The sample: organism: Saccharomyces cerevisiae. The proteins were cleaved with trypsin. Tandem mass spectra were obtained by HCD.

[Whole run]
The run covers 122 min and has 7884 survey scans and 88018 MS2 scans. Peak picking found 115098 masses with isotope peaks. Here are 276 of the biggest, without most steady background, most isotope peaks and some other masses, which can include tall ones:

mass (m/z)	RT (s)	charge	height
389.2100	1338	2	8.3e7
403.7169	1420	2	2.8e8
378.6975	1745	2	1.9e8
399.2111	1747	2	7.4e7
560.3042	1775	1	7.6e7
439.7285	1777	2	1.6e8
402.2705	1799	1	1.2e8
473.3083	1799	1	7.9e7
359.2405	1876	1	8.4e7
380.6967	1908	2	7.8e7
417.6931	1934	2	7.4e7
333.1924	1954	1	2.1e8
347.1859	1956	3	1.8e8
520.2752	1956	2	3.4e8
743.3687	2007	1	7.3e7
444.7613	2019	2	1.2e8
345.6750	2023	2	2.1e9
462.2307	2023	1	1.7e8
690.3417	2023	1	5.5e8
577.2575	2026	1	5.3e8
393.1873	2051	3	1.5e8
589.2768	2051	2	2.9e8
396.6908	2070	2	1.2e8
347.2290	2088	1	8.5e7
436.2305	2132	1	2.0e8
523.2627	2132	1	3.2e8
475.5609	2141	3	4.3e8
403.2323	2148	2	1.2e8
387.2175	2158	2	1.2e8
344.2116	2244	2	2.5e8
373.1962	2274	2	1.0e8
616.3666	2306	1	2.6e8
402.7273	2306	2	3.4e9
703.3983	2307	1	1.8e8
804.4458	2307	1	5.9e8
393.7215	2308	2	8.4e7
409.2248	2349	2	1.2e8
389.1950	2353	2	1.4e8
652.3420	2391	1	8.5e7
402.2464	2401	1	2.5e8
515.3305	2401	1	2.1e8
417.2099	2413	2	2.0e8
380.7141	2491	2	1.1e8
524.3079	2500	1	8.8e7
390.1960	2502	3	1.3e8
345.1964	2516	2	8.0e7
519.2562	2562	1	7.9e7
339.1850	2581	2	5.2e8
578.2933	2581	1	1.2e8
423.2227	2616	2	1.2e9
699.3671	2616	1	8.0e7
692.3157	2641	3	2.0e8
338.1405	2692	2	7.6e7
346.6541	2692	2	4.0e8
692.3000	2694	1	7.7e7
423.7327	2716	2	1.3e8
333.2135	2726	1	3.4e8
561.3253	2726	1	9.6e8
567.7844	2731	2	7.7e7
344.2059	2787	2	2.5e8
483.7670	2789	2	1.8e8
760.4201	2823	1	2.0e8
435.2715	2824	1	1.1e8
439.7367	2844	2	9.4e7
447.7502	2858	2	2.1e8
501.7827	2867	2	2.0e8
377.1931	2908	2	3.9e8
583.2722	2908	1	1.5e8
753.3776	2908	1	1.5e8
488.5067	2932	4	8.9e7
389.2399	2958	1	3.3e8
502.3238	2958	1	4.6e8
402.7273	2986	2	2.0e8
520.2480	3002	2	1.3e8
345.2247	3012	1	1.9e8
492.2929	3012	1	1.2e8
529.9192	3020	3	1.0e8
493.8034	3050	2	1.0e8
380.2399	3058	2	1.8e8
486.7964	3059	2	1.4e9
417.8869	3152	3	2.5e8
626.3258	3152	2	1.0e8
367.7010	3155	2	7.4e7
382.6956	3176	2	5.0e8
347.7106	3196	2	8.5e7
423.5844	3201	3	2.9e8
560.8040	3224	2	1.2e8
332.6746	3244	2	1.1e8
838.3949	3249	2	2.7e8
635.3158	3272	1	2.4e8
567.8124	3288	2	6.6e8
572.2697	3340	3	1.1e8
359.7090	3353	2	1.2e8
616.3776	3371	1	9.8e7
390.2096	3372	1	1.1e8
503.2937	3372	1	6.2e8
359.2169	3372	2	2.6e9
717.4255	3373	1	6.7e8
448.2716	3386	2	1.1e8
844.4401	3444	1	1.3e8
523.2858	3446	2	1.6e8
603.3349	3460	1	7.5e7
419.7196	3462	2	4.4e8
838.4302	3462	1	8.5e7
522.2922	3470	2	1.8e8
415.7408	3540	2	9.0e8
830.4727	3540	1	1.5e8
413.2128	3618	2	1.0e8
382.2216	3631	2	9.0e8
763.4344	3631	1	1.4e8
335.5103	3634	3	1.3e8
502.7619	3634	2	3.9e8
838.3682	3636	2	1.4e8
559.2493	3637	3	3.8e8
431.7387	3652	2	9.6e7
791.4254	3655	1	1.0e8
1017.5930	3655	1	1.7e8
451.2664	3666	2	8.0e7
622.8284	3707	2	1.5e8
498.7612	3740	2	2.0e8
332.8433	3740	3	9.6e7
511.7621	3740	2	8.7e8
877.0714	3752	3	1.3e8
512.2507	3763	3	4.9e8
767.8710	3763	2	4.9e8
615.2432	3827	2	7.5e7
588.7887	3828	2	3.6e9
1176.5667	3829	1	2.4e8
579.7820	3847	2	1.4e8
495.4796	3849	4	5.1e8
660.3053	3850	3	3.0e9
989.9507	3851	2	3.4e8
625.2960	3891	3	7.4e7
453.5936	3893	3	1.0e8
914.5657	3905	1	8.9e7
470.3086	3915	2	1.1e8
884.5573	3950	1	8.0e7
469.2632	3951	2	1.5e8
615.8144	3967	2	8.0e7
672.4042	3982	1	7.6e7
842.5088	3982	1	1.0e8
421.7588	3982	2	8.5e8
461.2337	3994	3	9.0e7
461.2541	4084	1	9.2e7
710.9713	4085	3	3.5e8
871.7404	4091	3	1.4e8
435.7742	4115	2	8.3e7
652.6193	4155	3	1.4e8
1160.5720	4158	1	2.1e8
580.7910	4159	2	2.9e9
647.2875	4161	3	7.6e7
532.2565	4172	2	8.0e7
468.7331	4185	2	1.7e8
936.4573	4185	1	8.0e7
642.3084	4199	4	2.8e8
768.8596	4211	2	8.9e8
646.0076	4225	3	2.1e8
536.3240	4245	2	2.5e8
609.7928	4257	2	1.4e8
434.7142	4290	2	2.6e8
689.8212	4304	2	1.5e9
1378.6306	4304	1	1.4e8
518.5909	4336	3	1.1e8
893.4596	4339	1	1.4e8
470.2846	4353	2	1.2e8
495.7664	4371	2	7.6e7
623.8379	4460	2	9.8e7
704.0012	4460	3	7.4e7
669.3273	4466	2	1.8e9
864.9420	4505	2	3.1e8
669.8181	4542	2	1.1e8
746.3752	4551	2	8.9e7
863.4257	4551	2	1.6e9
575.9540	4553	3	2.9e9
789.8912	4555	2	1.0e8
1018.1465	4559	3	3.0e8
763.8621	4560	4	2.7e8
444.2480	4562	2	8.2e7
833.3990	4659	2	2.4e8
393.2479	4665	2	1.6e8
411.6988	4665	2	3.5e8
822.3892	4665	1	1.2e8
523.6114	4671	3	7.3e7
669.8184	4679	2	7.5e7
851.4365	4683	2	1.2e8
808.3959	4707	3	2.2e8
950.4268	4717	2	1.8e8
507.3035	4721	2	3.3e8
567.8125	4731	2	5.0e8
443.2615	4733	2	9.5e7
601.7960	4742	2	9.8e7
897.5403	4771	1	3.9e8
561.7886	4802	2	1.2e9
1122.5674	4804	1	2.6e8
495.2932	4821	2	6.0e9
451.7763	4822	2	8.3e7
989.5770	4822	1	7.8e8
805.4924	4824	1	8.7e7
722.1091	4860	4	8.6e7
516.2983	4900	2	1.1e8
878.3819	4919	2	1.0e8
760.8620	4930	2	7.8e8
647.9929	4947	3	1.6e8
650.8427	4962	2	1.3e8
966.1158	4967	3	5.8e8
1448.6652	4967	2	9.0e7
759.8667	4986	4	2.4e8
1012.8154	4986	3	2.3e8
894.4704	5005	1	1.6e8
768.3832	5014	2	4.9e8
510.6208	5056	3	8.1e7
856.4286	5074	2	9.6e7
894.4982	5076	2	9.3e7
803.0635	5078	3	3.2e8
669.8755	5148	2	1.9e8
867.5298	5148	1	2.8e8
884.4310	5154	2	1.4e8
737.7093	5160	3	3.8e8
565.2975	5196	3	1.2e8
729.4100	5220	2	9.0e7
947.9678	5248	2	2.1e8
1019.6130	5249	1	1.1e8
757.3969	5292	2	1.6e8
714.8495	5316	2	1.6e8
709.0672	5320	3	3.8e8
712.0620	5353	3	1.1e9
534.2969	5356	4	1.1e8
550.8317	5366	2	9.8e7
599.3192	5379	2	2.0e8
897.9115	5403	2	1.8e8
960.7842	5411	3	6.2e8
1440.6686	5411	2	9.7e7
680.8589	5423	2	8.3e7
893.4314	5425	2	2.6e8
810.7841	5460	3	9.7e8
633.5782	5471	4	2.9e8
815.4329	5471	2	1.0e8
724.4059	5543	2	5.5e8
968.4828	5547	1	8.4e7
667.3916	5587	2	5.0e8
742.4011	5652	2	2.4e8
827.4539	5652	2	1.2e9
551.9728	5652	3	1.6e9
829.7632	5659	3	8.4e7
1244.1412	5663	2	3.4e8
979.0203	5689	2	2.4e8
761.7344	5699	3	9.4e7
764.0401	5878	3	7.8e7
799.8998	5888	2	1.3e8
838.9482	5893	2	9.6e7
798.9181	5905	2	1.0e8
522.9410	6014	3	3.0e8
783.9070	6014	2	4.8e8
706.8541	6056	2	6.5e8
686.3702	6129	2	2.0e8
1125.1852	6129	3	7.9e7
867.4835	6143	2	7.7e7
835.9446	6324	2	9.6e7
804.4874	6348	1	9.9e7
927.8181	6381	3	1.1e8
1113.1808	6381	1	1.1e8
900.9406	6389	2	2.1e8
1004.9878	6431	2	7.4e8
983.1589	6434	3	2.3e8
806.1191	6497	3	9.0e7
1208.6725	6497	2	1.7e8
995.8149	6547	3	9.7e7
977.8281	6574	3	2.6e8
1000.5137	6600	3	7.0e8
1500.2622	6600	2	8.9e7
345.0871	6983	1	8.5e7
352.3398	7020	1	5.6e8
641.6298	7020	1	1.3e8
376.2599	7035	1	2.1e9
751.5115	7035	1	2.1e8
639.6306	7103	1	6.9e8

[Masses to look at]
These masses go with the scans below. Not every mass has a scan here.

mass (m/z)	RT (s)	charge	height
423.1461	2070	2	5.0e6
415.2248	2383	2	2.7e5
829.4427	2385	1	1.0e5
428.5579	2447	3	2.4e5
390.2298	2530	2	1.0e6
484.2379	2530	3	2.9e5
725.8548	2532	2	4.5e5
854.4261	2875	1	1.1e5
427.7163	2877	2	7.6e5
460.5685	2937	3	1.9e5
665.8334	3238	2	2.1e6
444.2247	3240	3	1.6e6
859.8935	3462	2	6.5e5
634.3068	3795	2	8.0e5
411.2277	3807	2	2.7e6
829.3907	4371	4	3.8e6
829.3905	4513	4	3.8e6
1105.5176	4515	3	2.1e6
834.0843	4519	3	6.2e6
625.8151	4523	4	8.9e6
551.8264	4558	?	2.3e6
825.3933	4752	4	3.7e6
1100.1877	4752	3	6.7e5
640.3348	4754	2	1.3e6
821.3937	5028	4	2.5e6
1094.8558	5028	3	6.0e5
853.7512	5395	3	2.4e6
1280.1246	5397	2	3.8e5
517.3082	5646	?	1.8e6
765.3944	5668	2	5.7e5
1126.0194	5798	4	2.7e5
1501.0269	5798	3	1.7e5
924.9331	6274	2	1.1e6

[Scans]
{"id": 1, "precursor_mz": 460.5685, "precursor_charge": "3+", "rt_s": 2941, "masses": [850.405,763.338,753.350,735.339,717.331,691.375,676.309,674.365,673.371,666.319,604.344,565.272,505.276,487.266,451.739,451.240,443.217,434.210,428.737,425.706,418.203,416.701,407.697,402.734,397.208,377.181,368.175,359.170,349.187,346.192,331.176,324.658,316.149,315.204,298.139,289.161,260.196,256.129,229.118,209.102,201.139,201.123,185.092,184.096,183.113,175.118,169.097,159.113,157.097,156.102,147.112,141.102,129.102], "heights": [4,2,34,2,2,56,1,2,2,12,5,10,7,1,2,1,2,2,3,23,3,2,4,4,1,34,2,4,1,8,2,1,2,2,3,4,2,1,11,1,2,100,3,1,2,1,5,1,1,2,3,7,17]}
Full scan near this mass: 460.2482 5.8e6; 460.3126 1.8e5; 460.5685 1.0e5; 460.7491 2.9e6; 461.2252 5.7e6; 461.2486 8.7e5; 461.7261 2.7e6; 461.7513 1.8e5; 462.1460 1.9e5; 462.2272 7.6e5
Peak assignments: int PS-CO at 157.097 | y1 at 175.118 | b2-H2O at 183.113 | int PS at 185.092 | b2 at 201.123 | int VKS at 315.204 | y5-H2O++ at 324.658 | y6-H2O++ at 368.175 | y6++ at 377.181 | y7-H2O++ at 416.701 | y7++ at 425.706 | y5 at 666.319 | y6-H2O at 735.339 | y6 at 753.350 | y7 at 850.405
Best hit: TVKSNPSYQAER
Confidence: 0.90

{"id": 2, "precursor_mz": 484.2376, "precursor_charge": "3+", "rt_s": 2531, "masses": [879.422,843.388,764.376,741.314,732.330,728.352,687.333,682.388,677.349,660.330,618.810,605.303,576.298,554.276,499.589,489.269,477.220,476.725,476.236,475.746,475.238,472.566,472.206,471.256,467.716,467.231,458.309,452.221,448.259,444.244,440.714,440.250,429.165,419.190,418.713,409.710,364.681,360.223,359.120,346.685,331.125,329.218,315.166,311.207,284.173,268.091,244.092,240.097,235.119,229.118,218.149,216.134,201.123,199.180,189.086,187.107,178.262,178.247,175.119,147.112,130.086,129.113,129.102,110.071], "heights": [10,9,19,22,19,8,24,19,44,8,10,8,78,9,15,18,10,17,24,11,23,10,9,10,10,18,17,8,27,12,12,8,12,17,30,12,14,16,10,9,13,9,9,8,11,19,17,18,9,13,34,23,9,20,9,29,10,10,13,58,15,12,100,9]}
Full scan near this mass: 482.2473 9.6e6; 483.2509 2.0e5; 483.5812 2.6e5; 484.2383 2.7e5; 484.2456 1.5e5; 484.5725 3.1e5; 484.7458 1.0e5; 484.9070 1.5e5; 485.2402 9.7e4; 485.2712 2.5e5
Peak assignments: y1-H2O at 129.102 | y1-NH3 at 130.086 | y1 at 147.112 | b2 at 216.134 | b3-H2O at 311.207 | b3 at 329.218 | int QDS at 331.125 | int DQD at 359.120 | y3 at 360.223 | b4 at 444.244 | y4-H2O at 471.256 | int LDQD at 472.206 | y4 at 489.269 | y5 at 576.298 | y6-NH3 at 660.330 | y6 at 677.349 | b6 at 687.333 | y7 at 764.376
Best hit: SKLDQDSTSENVK
Confidence: 0.99

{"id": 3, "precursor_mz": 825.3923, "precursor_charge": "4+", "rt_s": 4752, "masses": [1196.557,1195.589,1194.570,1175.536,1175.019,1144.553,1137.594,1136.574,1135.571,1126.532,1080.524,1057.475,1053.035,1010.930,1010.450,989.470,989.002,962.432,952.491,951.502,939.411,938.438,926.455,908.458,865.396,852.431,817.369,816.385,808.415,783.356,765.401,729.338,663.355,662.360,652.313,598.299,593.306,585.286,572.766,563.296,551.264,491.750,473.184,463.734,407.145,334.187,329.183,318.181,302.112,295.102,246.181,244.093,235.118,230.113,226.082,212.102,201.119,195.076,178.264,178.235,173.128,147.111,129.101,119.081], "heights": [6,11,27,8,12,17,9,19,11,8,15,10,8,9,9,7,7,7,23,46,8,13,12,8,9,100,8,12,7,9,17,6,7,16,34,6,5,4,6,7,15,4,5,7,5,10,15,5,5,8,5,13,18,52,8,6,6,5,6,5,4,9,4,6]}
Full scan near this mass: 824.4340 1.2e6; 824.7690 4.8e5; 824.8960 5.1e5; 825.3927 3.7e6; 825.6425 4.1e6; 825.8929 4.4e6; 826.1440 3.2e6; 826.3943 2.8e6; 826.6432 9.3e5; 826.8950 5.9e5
Peak assignments: y1-H2O at 129.101 | y1 at 147.111 | b2-H2O at 212.102 | int NE-H2O at 226.082 | b2 at 230.113 | int PH at 235.118 | int NE at 244.093 | y2 at 246.181 | b3 at 329.183 | int VPH at 334.187 | b8++ at 463.734 | y4 at 551.264 | b5 at 563.296 | b10++ at 572.766 | int PTKEE at 585.286 | int PHVYT at 598.299 | y5 at 652.313 | b6 at 662.360 | int PHVYTM at 729.338 | y6 at 765.401 | b20+++ at 783.356 | b7-NH3 at 808.415 | b21+++ at 816.385 | y7 at 852.431 | b8-H2O at 908.458 | b8 at 926.455 | b16++ at 938.438 | y8 at 951.502 | y9 at 1080.524 | b10-H2O at 1126.532 | b10 at 1144.553 | y10 at 1194.570
Best hit: TQVPHVYTMSPTKEEM[+15.9949]TQNEVSITC[+71.0371]MVK
Confidence: 0.90

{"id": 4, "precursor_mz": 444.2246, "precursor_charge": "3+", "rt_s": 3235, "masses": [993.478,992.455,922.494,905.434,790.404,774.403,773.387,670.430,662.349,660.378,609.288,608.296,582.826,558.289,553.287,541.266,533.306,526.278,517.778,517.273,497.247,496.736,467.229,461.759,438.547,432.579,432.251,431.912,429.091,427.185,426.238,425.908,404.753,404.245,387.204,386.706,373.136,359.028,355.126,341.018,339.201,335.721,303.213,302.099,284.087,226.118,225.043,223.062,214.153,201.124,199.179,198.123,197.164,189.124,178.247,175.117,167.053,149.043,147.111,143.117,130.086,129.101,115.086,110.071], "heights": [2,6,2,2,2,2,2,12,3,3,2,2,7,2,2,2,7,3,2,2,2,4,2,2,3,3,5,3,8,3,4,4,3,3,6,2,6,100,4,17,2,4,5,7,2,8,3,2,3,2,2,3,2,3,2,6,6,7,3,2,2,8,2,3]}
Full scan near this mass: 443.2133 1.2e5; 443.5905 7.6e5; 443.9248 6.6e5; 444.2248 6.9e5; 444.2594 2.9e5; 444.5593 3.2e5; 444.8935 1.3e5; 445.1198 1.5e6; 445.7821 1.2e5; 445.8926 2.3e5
Peak assignments: y1 at 175.117 | a2 at 198.123 | b2 at 226.118 | y2 at 303.213 | b3 at 339.201 | int DQE-H2O at 355.126 | int DQE at 373.136 | y6-H2O++ at 386.706 | b4 at 426.238 | y3 at 432.251 | precursor-NH3+++ at 438.547 | y8++ at 496.736 | y4 at 533.306 | b5 at 541.266 | y9++ at 553.287 | y10-H2O++ at 608.296 | y5 at 662.349 | y6-NH3 at 773.387 | y6 at 790.404 | y7 at 905.434 | y8 at 992.455
Best hit: PQISDQETEKR
Confidence: 0.99

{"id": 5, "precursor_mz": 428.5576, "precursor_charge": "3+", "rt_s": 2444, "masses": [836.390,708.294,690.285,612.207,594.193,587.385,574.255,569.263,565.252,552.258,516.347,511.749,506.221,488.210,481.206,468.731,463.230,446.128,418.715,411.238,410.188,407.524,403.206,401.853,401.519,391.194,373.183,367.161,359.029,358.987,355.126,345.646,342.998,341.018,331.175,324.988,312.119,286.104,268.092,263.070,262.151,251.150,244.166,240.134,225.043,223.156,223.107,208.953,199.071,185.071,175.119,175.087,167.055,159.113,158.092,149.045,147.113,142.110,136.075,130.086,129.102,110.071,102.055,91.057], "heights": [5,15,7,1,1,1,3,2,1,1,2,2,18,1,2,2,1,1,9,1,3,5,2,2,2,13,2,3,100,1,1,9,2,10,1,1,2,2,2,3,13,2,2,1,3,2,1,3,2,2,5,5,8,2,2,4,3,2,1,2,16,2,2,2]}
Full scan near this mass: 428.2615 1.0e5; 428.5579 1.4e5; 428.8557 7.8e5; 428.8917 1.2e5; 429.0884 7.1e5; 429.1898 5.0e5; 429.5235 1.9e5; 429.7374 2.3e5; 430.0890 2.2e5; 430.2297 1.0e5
Peak assignments: immonium E at 102.055 | immonium H at 110.071 | y1-H2O at 129.102 | y1-NH3 at 130.086 | y1 at 147.113 | a2 at 223.156 | b2 at 251.150 | b4 at 481.206 | y4 at 516.347 | y5 at 587.385
Best hit: IHDDESALQKK
Confidence: 0.90

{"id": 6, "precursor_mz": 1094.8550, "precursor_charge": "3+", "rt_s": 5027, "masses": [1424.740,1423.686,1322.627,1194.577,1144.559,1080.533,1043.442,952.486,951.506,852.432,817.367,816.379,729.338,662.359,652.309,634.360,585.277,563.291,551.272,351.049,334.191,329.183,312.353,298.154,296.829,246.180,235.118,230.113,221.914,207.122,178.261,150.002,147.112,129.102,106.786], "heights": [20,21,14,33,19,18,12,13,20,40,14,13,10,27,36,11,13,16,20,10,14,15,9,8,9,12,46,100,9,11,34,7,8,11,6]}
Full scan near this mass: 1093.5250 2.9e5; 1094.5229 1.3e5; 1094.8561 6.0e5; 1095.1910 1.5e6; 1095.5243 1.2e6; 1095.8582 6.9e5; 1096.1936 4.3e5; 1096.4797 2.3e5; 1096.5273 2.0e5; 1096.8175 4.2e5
Compared with scan 3, the neutral mass is about 16.00 Da lighter. Shared peaks include that scan's y1, y2, y4, y5, y7, y8, y9 and y10.
Peak assignments: y1-H2O at 129.102 | y1 at 147.112 | int PH-CO at 207.122 | b2 at 230.113 | int PH at 235.118 | y2 at 246.180 | b3 at 329.183 | y4 at 551.272 | b5 at 563.291 | y5 at 652.309 | b6 at 662.359 | int PHVYTM at 729.338 | y7 at 852.432 | y8 at 951.506 | y9 at 1080.533 | b10 at 1144.559 | y10 at 1194.577 | y11 at 1322.627 | y12 at 1423.686
Best hit: TQVPHVYTMSPTKEEMTQNEVSITC[+71.0371]MVK
Confidence: 0.90

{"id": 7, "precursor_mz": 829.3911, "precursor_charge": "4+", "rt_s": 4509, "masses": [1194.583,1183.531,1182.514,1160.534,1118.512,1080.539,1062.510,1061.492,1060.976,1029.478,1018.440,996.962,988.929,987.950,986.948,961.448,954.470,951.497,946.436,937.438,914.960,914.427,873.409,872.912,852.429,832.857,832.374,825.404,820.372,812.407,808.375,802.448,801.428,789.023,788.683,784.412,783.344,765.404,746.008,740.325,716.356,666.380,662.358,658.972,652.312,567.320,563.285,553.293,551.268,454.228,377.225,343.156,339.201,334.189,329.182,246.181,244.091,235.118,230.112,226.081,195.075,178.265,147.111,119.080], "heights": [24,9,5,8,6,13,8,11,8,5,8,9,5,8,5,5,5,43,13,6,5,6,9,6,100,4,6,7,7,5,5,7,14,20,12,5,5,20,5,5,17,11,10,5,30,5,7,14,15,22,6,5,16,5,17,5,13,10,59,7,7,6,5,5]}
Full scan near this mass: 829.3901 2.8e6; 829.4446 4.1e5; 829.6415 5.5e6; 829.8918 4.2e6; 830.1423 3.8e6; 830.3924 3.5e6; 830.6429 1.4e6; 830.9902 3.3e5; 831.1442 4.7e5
Relative to scan 3, the neutral mass is about 16.00 Da heavier. Shared peaks include that scan's y2, y4, y5, y6, y7, y8, y9 and y10. Shifted by that mass, divided by the ion's charge: that scan's b10 to 1160.534, b16++ to 946.436, b20+++ to 788.683.
Peak assignments: y1 at 147.111 | int NE-H2O at 226.081 | b2 at 230.112 | int PH at 235.118 | int NE at 244.091 | y2 at 246.181 | b3 at 329.182 | int VPH at 334.189 | y3 at 377.225 | y4 at 551.268 | b5 at 563.285 | y5 at 652.312 | b6 at 662.358 | y6 at 765.404 | b20+++ at 788.683 | b20+++ isotope at 789.023 | y7 at 852.429 | b15++ at 872.912 | b15++ isotope at 873.409 | b16-H2O++ at 937.438 | b16++ at 946.436 | y8 at 951.497 | b17-H2O++ at 987.950 | b17++ at 996.962 | y17++ at 1029.478 | b18++ at 1060.976 | y9 at 1080.539 | b10 at 1160.534 | b20++ at 1182.514 | y10 at 1194.583
Best hit: TQVPHVYTM[+15.9949]SPTKEEM[+15.9949]TQNEVSITC[+71.0371]MVK
Confidence: 0.90

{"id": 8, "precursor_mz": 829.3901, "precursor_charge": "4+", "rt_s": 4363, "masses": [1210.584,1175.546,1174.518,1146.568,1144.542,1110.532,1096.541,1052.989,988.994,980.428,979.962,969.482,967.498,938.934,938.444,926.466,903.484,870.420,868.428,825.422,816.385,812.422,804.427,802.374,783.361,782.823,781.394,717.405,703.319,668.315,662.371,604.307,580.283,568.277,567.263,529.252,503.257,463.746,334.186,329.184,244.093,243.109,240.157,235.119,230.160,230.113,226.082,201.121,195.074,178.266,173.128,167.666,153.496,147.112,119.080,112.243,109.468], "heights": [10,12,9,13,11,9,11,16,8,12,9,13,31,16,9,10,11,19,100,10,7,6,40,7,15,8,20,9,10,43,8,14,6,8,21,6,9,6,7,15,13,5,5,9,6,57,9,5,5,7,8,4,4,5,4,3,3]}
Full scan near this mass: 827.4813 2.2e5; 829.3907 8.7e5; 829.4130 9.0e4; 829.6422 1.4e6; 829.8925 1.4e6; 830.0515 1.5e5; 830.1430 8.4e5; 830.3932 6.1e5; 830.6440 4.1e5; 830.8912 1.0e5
The same precursor as scan 7, but 2 min earlier. A modification may sit on another residue here, which would move the fragments between the two sites. Shared peaks include that scan's b2, b3, b6 and y1.
Peak assignments: y1 at 147.112 | int NE-H2O at 226.082 | b2 at 230.113 | int PH at 235.119 | int QN at 243.109 | int NE at 244.093 | b3 at 329.184 | int VPH at 334.186 | b8++ at 463.746 | b9++ at 529.252 | y4 at 567.263 | b6 at 662.371 | y5 at 668.315 | y6 at 781.394 | b20+++ at 783.361 | y7-CH4SO at 804.427 | b21+++ at 816.385 | b7 at 825.422 | y7 at 868.428 | b8 at 926.466 | b16++ at 938.444 | y8 at 967.498 | b17-H2O++ at 979.962 | b17-NH3++ at 980.428 | b18++ at 1052.989 | y9 at 1096.541 | b10 at 1144.542 | b20++ at 1174.518 | y10 at 1210.584
Best hit: TQVPHVYTMSPTKEEM[+15.9949]TQNEVSITC[+71.0371]M[+15.9949]VK
Confidence: 0.80
Alternatives: TQVPHVYTM[+15.9949]SPTKEEMTQNEVSITC[+71.0371]M[+15.9949]VK 0.10
The peaks do not settle the modification site.

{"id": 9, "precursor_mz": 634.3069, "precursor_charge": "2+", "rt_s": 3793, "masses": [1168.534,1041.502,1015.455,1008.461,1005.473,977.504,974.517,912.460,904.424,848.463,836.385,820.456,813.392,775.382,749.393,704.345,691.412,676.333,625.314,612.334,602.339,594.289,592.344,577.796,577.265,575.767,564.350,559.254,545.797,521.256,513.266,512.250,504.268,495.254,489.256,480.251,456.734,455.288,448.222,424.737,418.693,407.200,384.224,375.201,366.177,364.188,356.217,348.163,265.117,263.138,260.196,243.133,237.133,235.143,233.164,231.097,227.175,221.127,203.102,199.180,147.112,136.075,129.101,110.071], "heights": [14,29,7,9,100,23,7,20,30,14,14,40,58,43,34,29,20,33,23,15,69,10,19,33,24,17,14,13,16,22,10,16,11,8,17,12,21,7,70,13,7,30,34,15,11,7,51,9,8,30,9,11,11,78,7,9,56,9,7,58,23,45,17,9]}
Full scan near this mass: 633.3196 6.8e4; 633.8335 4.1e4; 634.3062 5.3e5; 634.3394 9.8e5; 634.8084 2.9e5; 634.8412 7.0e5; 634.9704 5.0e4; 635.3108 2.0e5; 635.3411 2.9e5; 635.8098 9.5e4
Peak assignments: y1-H2O at 129.101 | immonium Y at 136.075 | y1 at 147.112 | a2 at 235.143 | y2 at 260.196 | b2 at 263.138 | b3 at 364.188 | y4 at 504.268 | y10-H2O++ at 575.767 | y6 at 704.345 | y7 at 775.382 | y8 at 904.424 | y9 at 1005.473 | y10 at 1168.534
Best hit: VYTEAAEDEIK
Confidence: 0.99

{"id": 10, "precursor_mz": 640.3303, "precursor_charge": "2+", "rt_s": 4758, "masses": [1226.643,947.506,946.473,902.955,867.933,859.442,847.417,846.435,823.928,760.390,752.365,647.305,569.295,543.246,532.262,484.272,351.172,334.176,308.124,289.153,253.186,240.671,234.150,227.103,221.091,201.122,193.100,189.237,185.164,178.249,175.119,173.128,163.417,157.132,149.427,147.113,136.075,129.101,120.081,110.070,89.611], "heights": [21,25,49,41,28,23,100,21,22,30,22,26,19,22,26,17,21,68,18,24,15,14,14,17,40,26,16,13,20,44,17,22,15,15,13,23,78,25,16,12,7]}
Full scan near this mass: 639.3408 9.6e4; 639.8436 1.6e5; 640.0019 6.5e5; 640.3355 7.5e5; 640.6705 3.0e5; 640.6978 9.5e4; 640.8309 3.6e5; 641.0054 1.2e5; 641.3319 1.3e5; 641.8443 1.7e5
Peak assignments: y1-H2O at 129.101 | immonium Y at 136.075 | y1 at 147.113 | int SI-CO at 173.128 | a2 at 193.100 | int SI at 201.122 | b2 at 221.091 | b3 at 334.176 | y5 at 532.262 | y6 at 647.305 | y7 at 760.390 | y8 at 847.417 | y9 at 946.473
Best hit: YGLVSIDGNDVK
Confidence: 0.99

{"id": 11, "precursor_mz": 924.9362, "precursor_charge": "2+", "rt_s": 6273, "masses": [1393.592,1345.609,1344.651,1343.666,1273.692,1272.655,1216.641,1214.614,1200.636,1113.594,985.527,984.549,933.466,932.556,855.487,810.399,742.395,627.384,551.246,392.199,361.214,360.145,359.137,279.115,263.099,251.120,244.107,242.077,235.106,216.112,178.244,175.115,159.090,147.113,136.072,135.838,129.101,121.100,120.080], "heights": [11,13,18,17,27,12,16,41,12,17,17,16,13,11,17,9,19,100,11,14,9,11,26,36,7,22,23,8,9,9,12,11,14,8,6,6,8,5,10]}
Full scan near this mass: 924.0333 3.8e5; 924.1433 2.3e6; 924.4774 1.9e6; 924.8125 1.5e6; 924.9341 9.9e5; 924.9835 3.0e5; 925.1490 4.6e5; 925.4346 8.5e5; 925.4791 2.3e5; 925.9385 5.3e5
Peak assignments: immonium F at 120.080 | immonium W at 159.090 | a2 at 216.112 | b2 at 244.107 | b3 at 359.137 | y5 at 627.384 | y6 at 742.395 | y7 at 855.487 | y8 at 984.549 | y9 at 1113.594 | y10 at 1214.614 | y11 at 1343.666
Best hit: GWDFETEEIDPELLR
Confidence: 0.99

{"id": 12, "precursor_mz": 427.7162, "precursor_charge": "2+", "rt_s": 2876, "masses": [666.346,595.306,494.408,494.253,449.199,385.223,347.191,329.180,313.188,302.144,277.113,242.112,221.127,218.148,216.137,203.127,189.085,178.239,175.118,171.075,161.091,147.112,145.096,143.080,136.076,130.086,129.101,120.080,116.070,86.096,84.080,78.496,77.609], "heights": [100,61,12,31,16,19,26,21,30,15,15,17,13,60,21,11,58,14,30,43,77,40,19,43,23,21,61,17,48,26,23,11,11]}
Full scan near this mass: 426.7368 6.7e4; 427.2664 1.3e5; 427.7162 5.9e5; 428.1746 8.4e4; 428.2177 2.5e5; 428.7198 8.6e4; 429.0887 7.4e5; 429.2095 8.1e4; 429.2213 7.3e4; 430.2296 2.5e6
Peak assignments: immonium K-NH3 at 84.080 | immonium F at 120.080 | y1-H2O at 129.101 | y1-NH3 at 130.086 | y1 at 147.112 | a2 at 161.091 | b2-H2O at 171.075 | b2 at 189.085 | y2 at 218.148 | b3-H2O at 242.112 | y3-H2O at 329.180 | y3 at 347.191 | int ATFE at 449.199 | y4 at 494.253 | y5 at 595.306 | y6 at 666.346
Best hit: STATFEAK
Confidence: 0.99

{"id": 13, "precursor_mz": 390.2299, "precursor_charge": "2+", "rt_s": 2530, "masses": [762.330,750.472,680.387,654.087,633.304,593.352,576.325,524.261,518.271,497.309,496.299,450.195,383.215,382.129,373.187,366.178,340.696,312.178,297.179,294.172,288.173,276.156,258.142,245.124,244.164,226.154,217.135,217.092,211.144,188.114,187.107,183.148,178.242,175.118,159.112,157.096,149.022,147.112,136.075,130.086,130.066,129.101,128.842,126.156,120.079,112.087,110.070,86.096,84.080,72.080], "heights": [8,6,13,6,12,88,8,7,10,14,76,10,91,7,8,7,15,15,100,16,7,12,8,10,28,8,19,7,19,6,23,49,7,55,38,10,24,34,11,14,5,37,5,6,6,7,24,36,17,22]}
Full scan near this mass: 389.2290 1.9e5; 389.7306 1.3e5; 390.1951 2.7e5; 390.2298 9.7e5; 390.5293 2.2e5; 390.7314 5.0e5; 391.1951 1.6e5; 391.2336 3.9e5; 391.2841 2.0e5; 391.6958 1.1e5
Peak assignments: immonium V at 72.080 | immonium L/I at 86.096 | immonium H at 110.070 | immonium R-NH3 at 112.087 | a2 at 159.112 | y1 at 175.118 | int PL-CO at 183.148 | b2 at 187.107 | int PL at 211.144 | b6-H2O++ at 294.172 | y5++ at 297.179 | y2 at 312.178 | y6++ at 340.696 | y3 at 383.215 | y4 at 496.299 | y5-NH3 at 576.325 | y5 at 593.352 | y6 at 680.387
Best hit: VSPLAHR
Confidence: 0.99

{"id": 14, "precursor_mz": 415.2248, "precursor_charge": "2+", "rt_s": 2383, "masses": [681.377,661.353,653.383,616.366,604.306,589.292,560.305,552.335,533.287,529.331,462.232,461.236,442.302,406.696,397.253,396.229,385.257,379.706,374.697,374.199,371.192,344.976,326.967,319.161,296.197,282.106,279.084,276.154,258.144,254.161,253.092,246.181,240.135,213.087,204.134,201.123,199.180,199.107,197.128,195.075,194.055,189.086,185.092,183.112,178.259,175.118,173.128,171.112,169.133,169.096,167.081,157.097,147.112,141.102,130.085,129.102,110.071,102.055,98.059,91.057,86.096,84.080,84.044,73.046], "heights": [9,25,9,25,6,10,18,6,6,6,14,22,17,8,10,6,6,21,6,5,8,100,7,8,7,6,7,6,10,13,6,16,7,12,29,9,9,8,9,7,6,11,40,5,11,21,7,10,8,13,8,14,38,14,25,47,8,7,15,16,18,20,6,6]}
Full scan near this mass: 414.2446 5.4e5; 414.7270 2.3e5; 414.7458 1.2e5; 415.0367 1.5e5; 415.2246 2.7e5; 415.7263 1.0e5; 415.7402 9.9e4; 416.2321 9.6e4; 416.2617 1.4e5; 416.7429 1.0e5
Peak assignments: immonium K-NH3 at 84.080 | y1-H2O at 129.102 | y1-NH3 at 130.085 | a2 at 141.102 | y1 at 147.112 | b2 at 169.096 | y2 at 204.134 | y3 at 319.161 | y8-NH3++ at 371.192 | y8++ at 379.706 | y5 at 461.236 | y6 at 560.305 | y7 at 661.353
Best hit: APTVAADGK
Confidence: 0.99

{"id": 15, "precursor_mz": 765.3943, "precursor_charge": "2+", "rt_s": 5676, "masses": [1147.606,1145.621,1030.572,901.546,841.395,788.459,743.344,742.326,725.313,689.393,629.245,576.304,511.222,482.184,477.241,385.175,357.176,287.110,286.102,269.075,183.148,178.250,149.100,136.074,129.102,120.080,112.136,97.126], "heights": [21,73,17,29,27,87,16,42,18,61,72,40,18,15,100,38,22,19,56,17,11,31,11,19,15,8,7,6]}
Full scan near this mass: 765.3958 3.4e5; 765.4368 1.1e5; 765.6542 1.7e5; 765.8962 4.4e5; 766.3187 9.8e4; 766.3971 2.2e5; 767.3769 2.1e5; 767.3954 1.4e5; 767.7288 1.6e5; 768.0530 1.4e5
Peak assignments: none
Best hit: none found

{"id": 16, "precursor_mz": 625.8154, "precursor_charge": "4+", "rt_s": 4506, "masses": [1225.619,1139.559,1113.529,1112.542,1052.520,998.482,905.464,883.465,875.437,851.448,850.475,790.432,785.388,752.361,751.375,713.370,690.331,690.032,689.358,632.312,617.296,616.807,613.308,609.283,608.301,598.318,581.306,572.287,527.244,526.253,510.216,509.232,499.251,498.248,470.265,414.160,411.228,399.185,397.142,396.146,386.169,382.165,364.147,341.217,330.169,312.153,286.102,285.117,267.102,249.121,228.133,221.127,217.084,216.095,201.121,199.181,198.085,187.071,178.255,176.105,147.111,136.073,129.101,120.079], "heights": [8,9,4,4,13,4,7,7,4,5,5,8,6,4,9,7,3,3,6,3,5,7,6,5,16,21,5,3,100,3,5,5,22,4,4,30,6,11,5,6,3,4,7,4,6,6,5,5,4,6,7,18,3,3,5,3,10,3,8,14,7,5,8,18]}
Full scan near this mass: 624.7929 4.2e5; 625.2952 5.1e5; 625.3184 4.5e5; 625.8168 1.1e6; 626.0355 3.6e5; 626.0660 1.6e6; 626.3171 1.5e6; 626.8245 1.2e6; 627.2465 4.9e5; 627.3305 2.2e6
Peak assignments: immonium F at 120.079 | y1-H2O at 129.101 | y1 at 147.111 | a2 at 221.127 | b2 at 249.121 | b3 at 364.147 | y9++ at 499.251 | b10-NH3++ at 509.232 | y11++ at 613.308 | y19+++ at 689.358 | y21+++ at 751.375 | b14++ at 752.361 | b22+++ at 785.388 | y8 at 850.475 | y16++ at 883.465 | y10 at 1112.542 | y11 at 1225.619
Best hit: FTDAGDKPTTQIIDM(ox)GPHEIGIK
Confidence: 0.90

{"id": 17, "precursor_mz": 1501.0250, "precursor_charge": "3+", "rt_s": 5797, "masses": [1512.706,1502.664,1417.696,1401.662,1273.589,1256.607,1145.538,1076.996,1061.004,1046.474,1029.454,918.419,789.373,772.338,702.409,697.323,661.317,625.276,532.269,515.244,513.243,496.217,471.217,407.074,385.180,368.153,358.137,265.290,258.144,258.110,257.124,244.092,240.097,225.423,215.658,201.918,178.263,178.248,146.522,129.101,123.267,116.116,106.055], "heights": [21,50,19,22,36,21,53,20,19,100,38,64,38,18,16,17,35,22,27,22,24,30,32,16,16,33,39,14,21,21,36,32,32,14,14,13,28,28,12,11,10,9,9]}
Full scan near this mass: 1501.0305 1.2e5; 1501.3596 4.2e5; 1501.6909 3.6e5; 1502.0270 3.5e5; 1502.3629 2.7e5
Peak assignments: y1-H2O at 129.101 | int QE-H2O at 240.097 | b2 at 244.092 | int QQ at 257.124 | int QE at 258.110 | y2-NH3 at 258.144 | b3 at 358.137 | int QQQ at 385.180 | b4 at 471.217 | int QQQQ at 513.243 | y4-NH3 at 515.244 | y4 at 532.269 | y5 at 661.317 | y6-NH3 at 772.338 | y6 at 789.373 | y7 at 918.419 | y8-NH3 at 1029.454 | y8 at 1046.474 | y17-NH3++ at 1076.996 | y9 at 1145.538 | y10 at 1273.589 | y11 at 1401.662 | b12 at 1417.696 | y12-NH3 at 1512.706
Best hit: NENLFLSDLSHFSADQEQQQQQQQQQQQVQEQEQEQK
Confidence: 0.90

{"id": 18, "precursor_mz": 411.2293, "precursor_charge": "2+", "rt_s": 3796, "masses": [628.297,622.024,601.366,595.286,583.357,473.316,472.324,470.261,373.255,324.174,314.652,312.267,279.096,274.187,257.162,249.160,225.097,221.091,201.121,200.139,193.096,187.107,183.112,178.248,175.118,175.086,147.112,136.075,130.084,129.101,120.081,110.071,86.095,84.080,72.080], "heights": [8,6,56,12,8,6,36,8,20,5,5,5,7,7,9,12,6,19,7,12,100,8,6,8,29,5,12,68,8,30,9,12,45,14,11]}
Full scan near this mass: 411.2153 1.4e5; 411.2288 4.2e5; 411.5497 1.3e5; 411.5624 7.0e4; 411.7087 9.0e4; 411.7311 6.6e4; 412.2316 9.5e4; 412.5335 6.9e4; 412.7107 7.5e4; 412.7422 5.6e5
Peak assignments: immonium V at 72.080 | immonium Y at 136.075 | y1 at 175.118 | a2 at 193.096 | b2 at 221.091 | y2-NH3 at 257.162 | y2 at 274.187 | y3 at 373.255 | y4 at 472.324 | y5-H2O at 583.357 | y5 at 601.366
Best hit: GYEVVVR
Confidence: 0.99

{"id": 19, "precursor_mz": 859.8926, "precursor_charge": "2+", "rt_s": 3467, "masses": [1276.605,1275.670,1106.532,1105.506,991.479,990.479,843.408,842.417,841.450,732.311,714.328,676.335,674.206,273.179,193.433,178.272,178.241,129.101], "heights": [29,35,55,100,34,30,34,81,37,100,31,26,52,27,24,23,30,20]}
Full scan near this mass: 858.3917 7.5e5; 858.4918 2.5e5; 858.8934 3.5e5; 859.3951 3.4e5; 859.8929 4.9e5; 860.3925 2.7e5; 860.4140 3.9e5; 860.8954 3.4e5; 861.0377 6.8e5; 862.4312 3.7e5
Peak assignments: y1-H2O at 129.101 | b6 at 714.328 | y7 at 842.417 | b8 at 990.479 | b8 isotope at 991.479 | b9 at 1105.506
Best hit: HNSLFDYLDHTDNK
Confidence: 0.90

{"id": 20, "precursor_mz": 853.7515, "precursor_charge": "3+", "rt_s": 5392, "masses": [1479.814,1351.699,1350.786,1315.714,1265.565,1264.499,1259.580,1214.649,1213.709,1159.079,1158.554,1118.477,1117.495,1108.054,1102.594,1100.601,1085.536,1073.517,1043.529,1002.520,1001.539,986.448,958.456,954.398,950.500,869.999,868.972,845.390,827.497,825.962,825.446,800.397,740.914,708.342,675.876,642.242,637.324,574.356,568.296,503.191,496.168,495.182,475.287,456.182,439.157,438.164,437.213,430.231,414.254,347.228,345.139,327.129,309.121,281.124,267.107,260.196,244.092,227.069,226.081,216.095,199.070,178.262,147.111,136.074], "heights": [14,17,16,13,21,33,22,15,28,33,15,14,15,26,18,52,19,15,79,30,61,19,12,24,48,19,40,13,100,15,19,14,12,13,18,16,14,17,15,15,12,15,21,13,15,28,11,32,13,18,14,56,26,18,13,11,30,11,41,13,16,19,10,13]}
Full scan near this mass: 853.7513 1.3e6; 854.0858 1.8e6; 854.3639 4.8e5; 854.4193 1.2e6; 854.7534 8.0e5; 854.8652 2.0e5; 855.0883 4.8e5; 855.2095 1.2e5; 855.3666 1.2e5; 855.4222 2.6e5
Peak assignments: immonium Y at 136.074 | y1 at 147.111 | a2 at 216.095 | b2-H2O at 226.081 | b2-NH3 at 227.069 | b2 at 244.092 | y2 at 260.196 | int EH at 267.107 | b3-H2O at 327.129 | b3 at 345.139 | y3 at 347.228 | y8++ at 414.254 | int GIEH at 437.213 | y4 at 475.287 | y5 at 574.356 | b6-H2O at 642.242 | y12++ at 675.876 | y15++ at 825.446 | y8 at 827.497 | y16++ at 868.972 | y17++ at 950.500 | y9 at 1001.539 | y19++ at 1043.529 | y10 at 1100.601 | y20++ at 1108.054 | y11 at 1213.709 | y13 at 1479.814
Best hit: ENTEGEYSGIEHIVC[+71.0371]PGVVQSIK
Confidence: 0.90

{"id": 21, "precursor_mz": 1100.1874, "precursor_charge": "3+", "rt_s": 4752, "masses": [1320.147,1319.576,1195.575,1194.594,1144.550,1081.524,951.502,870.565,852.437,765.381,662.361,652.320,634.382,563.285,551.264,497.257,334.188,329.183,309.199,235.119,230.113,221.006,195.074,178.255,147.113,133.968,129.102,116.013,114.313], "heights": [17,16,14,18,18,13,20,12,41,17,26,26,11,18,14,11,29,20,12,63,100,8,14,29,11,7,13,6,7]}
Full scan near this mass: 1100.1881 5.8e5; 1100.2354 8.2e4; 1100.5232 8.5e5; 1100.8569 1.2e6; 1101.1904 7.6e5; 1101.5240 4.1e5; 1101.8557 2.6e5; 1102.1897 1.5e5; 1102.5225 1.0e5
Same neutral mass as scan 3, at another charge and at about the same time. Recurring here: that scan's b6, b10, y1, y4, y5, y7, y8 and y10.
Peak assignments: y1-H2O at 129.102 | y1 at 147.113 | b2 at 230.113 | int PH at 235.119 | b3 at 329.183 | int VPH at 334.188 | y4 at 551.264 | b5 at 563.285 | y5 at 652.320 | b6 at 662.361 | y7 at 852.437 | y8 at 951.502 | b10 at 1144.550 | y10 at 1194.594
Best hit: TQVPHVYTMSPTKEEM[+15.9949]TQNEVSITC[+71.0371]MVK
Confidence: 0.85
Alternatives: TQVPHVYTM[+15.9949]SPTKEEMTQNEVSITC[+71.0371]MVK 0.05
The peaks do not settle the modification site.

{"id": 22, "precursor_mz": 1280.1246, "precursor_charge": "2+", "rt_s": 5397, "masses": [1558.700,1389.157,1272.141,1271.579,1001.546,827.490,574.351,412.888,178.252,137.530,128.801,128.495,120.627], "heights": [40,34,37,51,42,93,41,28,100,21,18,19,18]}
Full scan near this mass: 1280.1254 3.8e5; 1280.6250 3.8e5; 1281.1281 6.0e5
Same neutral mass as scan 20, in a different charge state and at about the same time. The peaks in common include scan 20's y5, y8 and y9.
Peak assignments: y5 at 574.351 | y8 at 827.490 | y9 at 1001.546 | b14 at 1558.700
Best hit: ENTEGEYSGIEHIVC[+71.0371]PGVVQSIK
Confidence: 0.60

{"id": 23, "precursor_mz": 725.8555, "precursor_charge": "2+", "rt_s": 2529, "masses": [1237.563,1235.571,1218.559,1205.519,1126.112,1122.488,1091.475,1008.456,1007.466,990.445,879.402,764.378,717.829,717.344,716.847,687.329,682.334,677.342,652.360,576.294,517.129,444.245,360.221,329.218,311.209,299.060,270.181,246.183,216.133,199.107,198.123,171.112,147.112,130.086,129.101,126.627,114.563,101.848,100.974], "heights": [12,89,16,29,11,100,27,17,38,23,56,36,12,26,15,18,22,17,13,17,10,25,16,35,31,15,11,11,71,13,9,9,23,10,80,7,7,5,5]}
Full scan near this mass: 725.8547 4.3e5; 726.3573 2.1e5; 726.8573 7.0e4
Same neutral mass as scan 2, in a different charge state and at about the same time. Shared peaks include that scan's b3, b4, b6, y1, y3, y5, y6 and y7.
Peak assignments: y1-H2O at 129.101 | y1-NH3 at 130.086 | y1 at 147.112 | b2-H2O at 198.123 | b2-NH3 at 199.107 | b2 at 216.133 | y2 at 246.183 | b3-H2O at 311.209 | b3 at 329.218 | y3 at 360.221 | b4 at 444.245 | y5 at 576.294 | y6 at 677.342 | y12++ at 682.334 | b6 at 687.329 | precursor-H2O++ at 716.847 | precursor-NH3++ at 717.344 | y7 at 764.378 | y8 at 879.402 | y9-NH3 at 990.445 | y9 at 1007.466 | b10 at 1091.475 | y10 at 1122.488 | b11 at 1205.519 | y11-NH3 at 1218.559 | y11 at 1235.571
Best hit: SKLDQDSTSENVK
Confidence: 0.99

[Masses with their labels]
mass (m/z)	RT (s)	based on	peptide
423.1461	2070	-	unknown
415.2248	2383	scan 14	APTVAADGK
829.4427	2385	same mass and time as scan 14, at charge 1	APTVAADGK
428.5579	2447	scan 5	IHDDESALQKK
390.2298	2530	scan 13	VSPLAHR
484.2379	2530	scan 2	SKLDQDSTSENVK
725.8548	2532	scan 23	SKLDQDSTSENVK
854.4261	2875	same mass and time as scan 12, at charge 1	STATFEAK
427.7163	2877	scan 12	STATFEAK
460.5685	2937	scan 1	TVKSNPSYQAER
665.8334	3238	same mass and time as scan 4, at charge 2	PQISDQETEKR
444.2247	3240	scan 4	PQISDQETEKR
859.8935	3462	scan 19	HNSLFDYLDHTDNK
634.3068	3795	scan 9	VYTEAAEDEIK
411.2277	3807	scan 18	GYEVVVR
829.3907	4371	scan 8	TQVPHVYTMSPTKEEM[+15.9949]TQNEVSITC[+71.0371]M[+15.9949]VK (site uncertain)
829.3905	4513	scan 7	TQVPHVYTM[+15.9949]SPTKEEM[+15.9949]TQNEVSITC[+71.0371]MVK
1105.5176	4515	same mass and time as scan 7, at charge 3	TQVPHVYTM[+15.9949]SPTKEEM[+15.9949]TQNEVSITC[+71.0371]MVK
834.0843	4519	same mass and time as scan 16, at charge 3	FTDAGDKPTTQIIDM(ox)GPHEIGIK
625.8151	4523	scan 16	FTDAGDKPTTQIIDM(ox)GPHEIGIK
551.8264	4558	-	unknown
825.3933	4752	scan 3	TQVPHVYTMSPTKEEM[+15.9949]TQNEVSITC[+71.0371]MVK
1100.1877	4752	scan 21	TQVPHVYTMSPTKEEM[+15.9949]TQNEVSITC[+71.0371]MVK (site uncertain)
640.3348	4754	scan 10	YGLVSIDGNDVK
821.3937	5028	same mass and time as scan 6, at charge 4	TQVPHVYTMSPTKEEMTQNEVSITC[+71.0371]MVK
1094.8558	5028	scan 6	TQVPHVYTMSPTKEEMTQNEVSITC[+71.0371]MVK
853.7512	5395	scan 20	ENTEGEYSGIEHIVC[+71.0371]PGVVQSIK
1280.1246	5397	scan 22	ENTEGEYSGIEHIVC[+71.0371]PGVVQSIK (uncertain)
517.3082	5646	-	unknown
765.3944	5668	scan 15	unknown
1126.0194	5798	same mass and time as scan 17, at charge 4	NENLFLSDLSHFSADQEQQQQQQQQQQQVQEQEQEQK
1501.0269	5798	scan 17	NENLFLSDLSHFSADQEQQQQQQQQQQQVQEQEQEQK
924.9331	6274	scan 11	GWDFETEEIDPELLR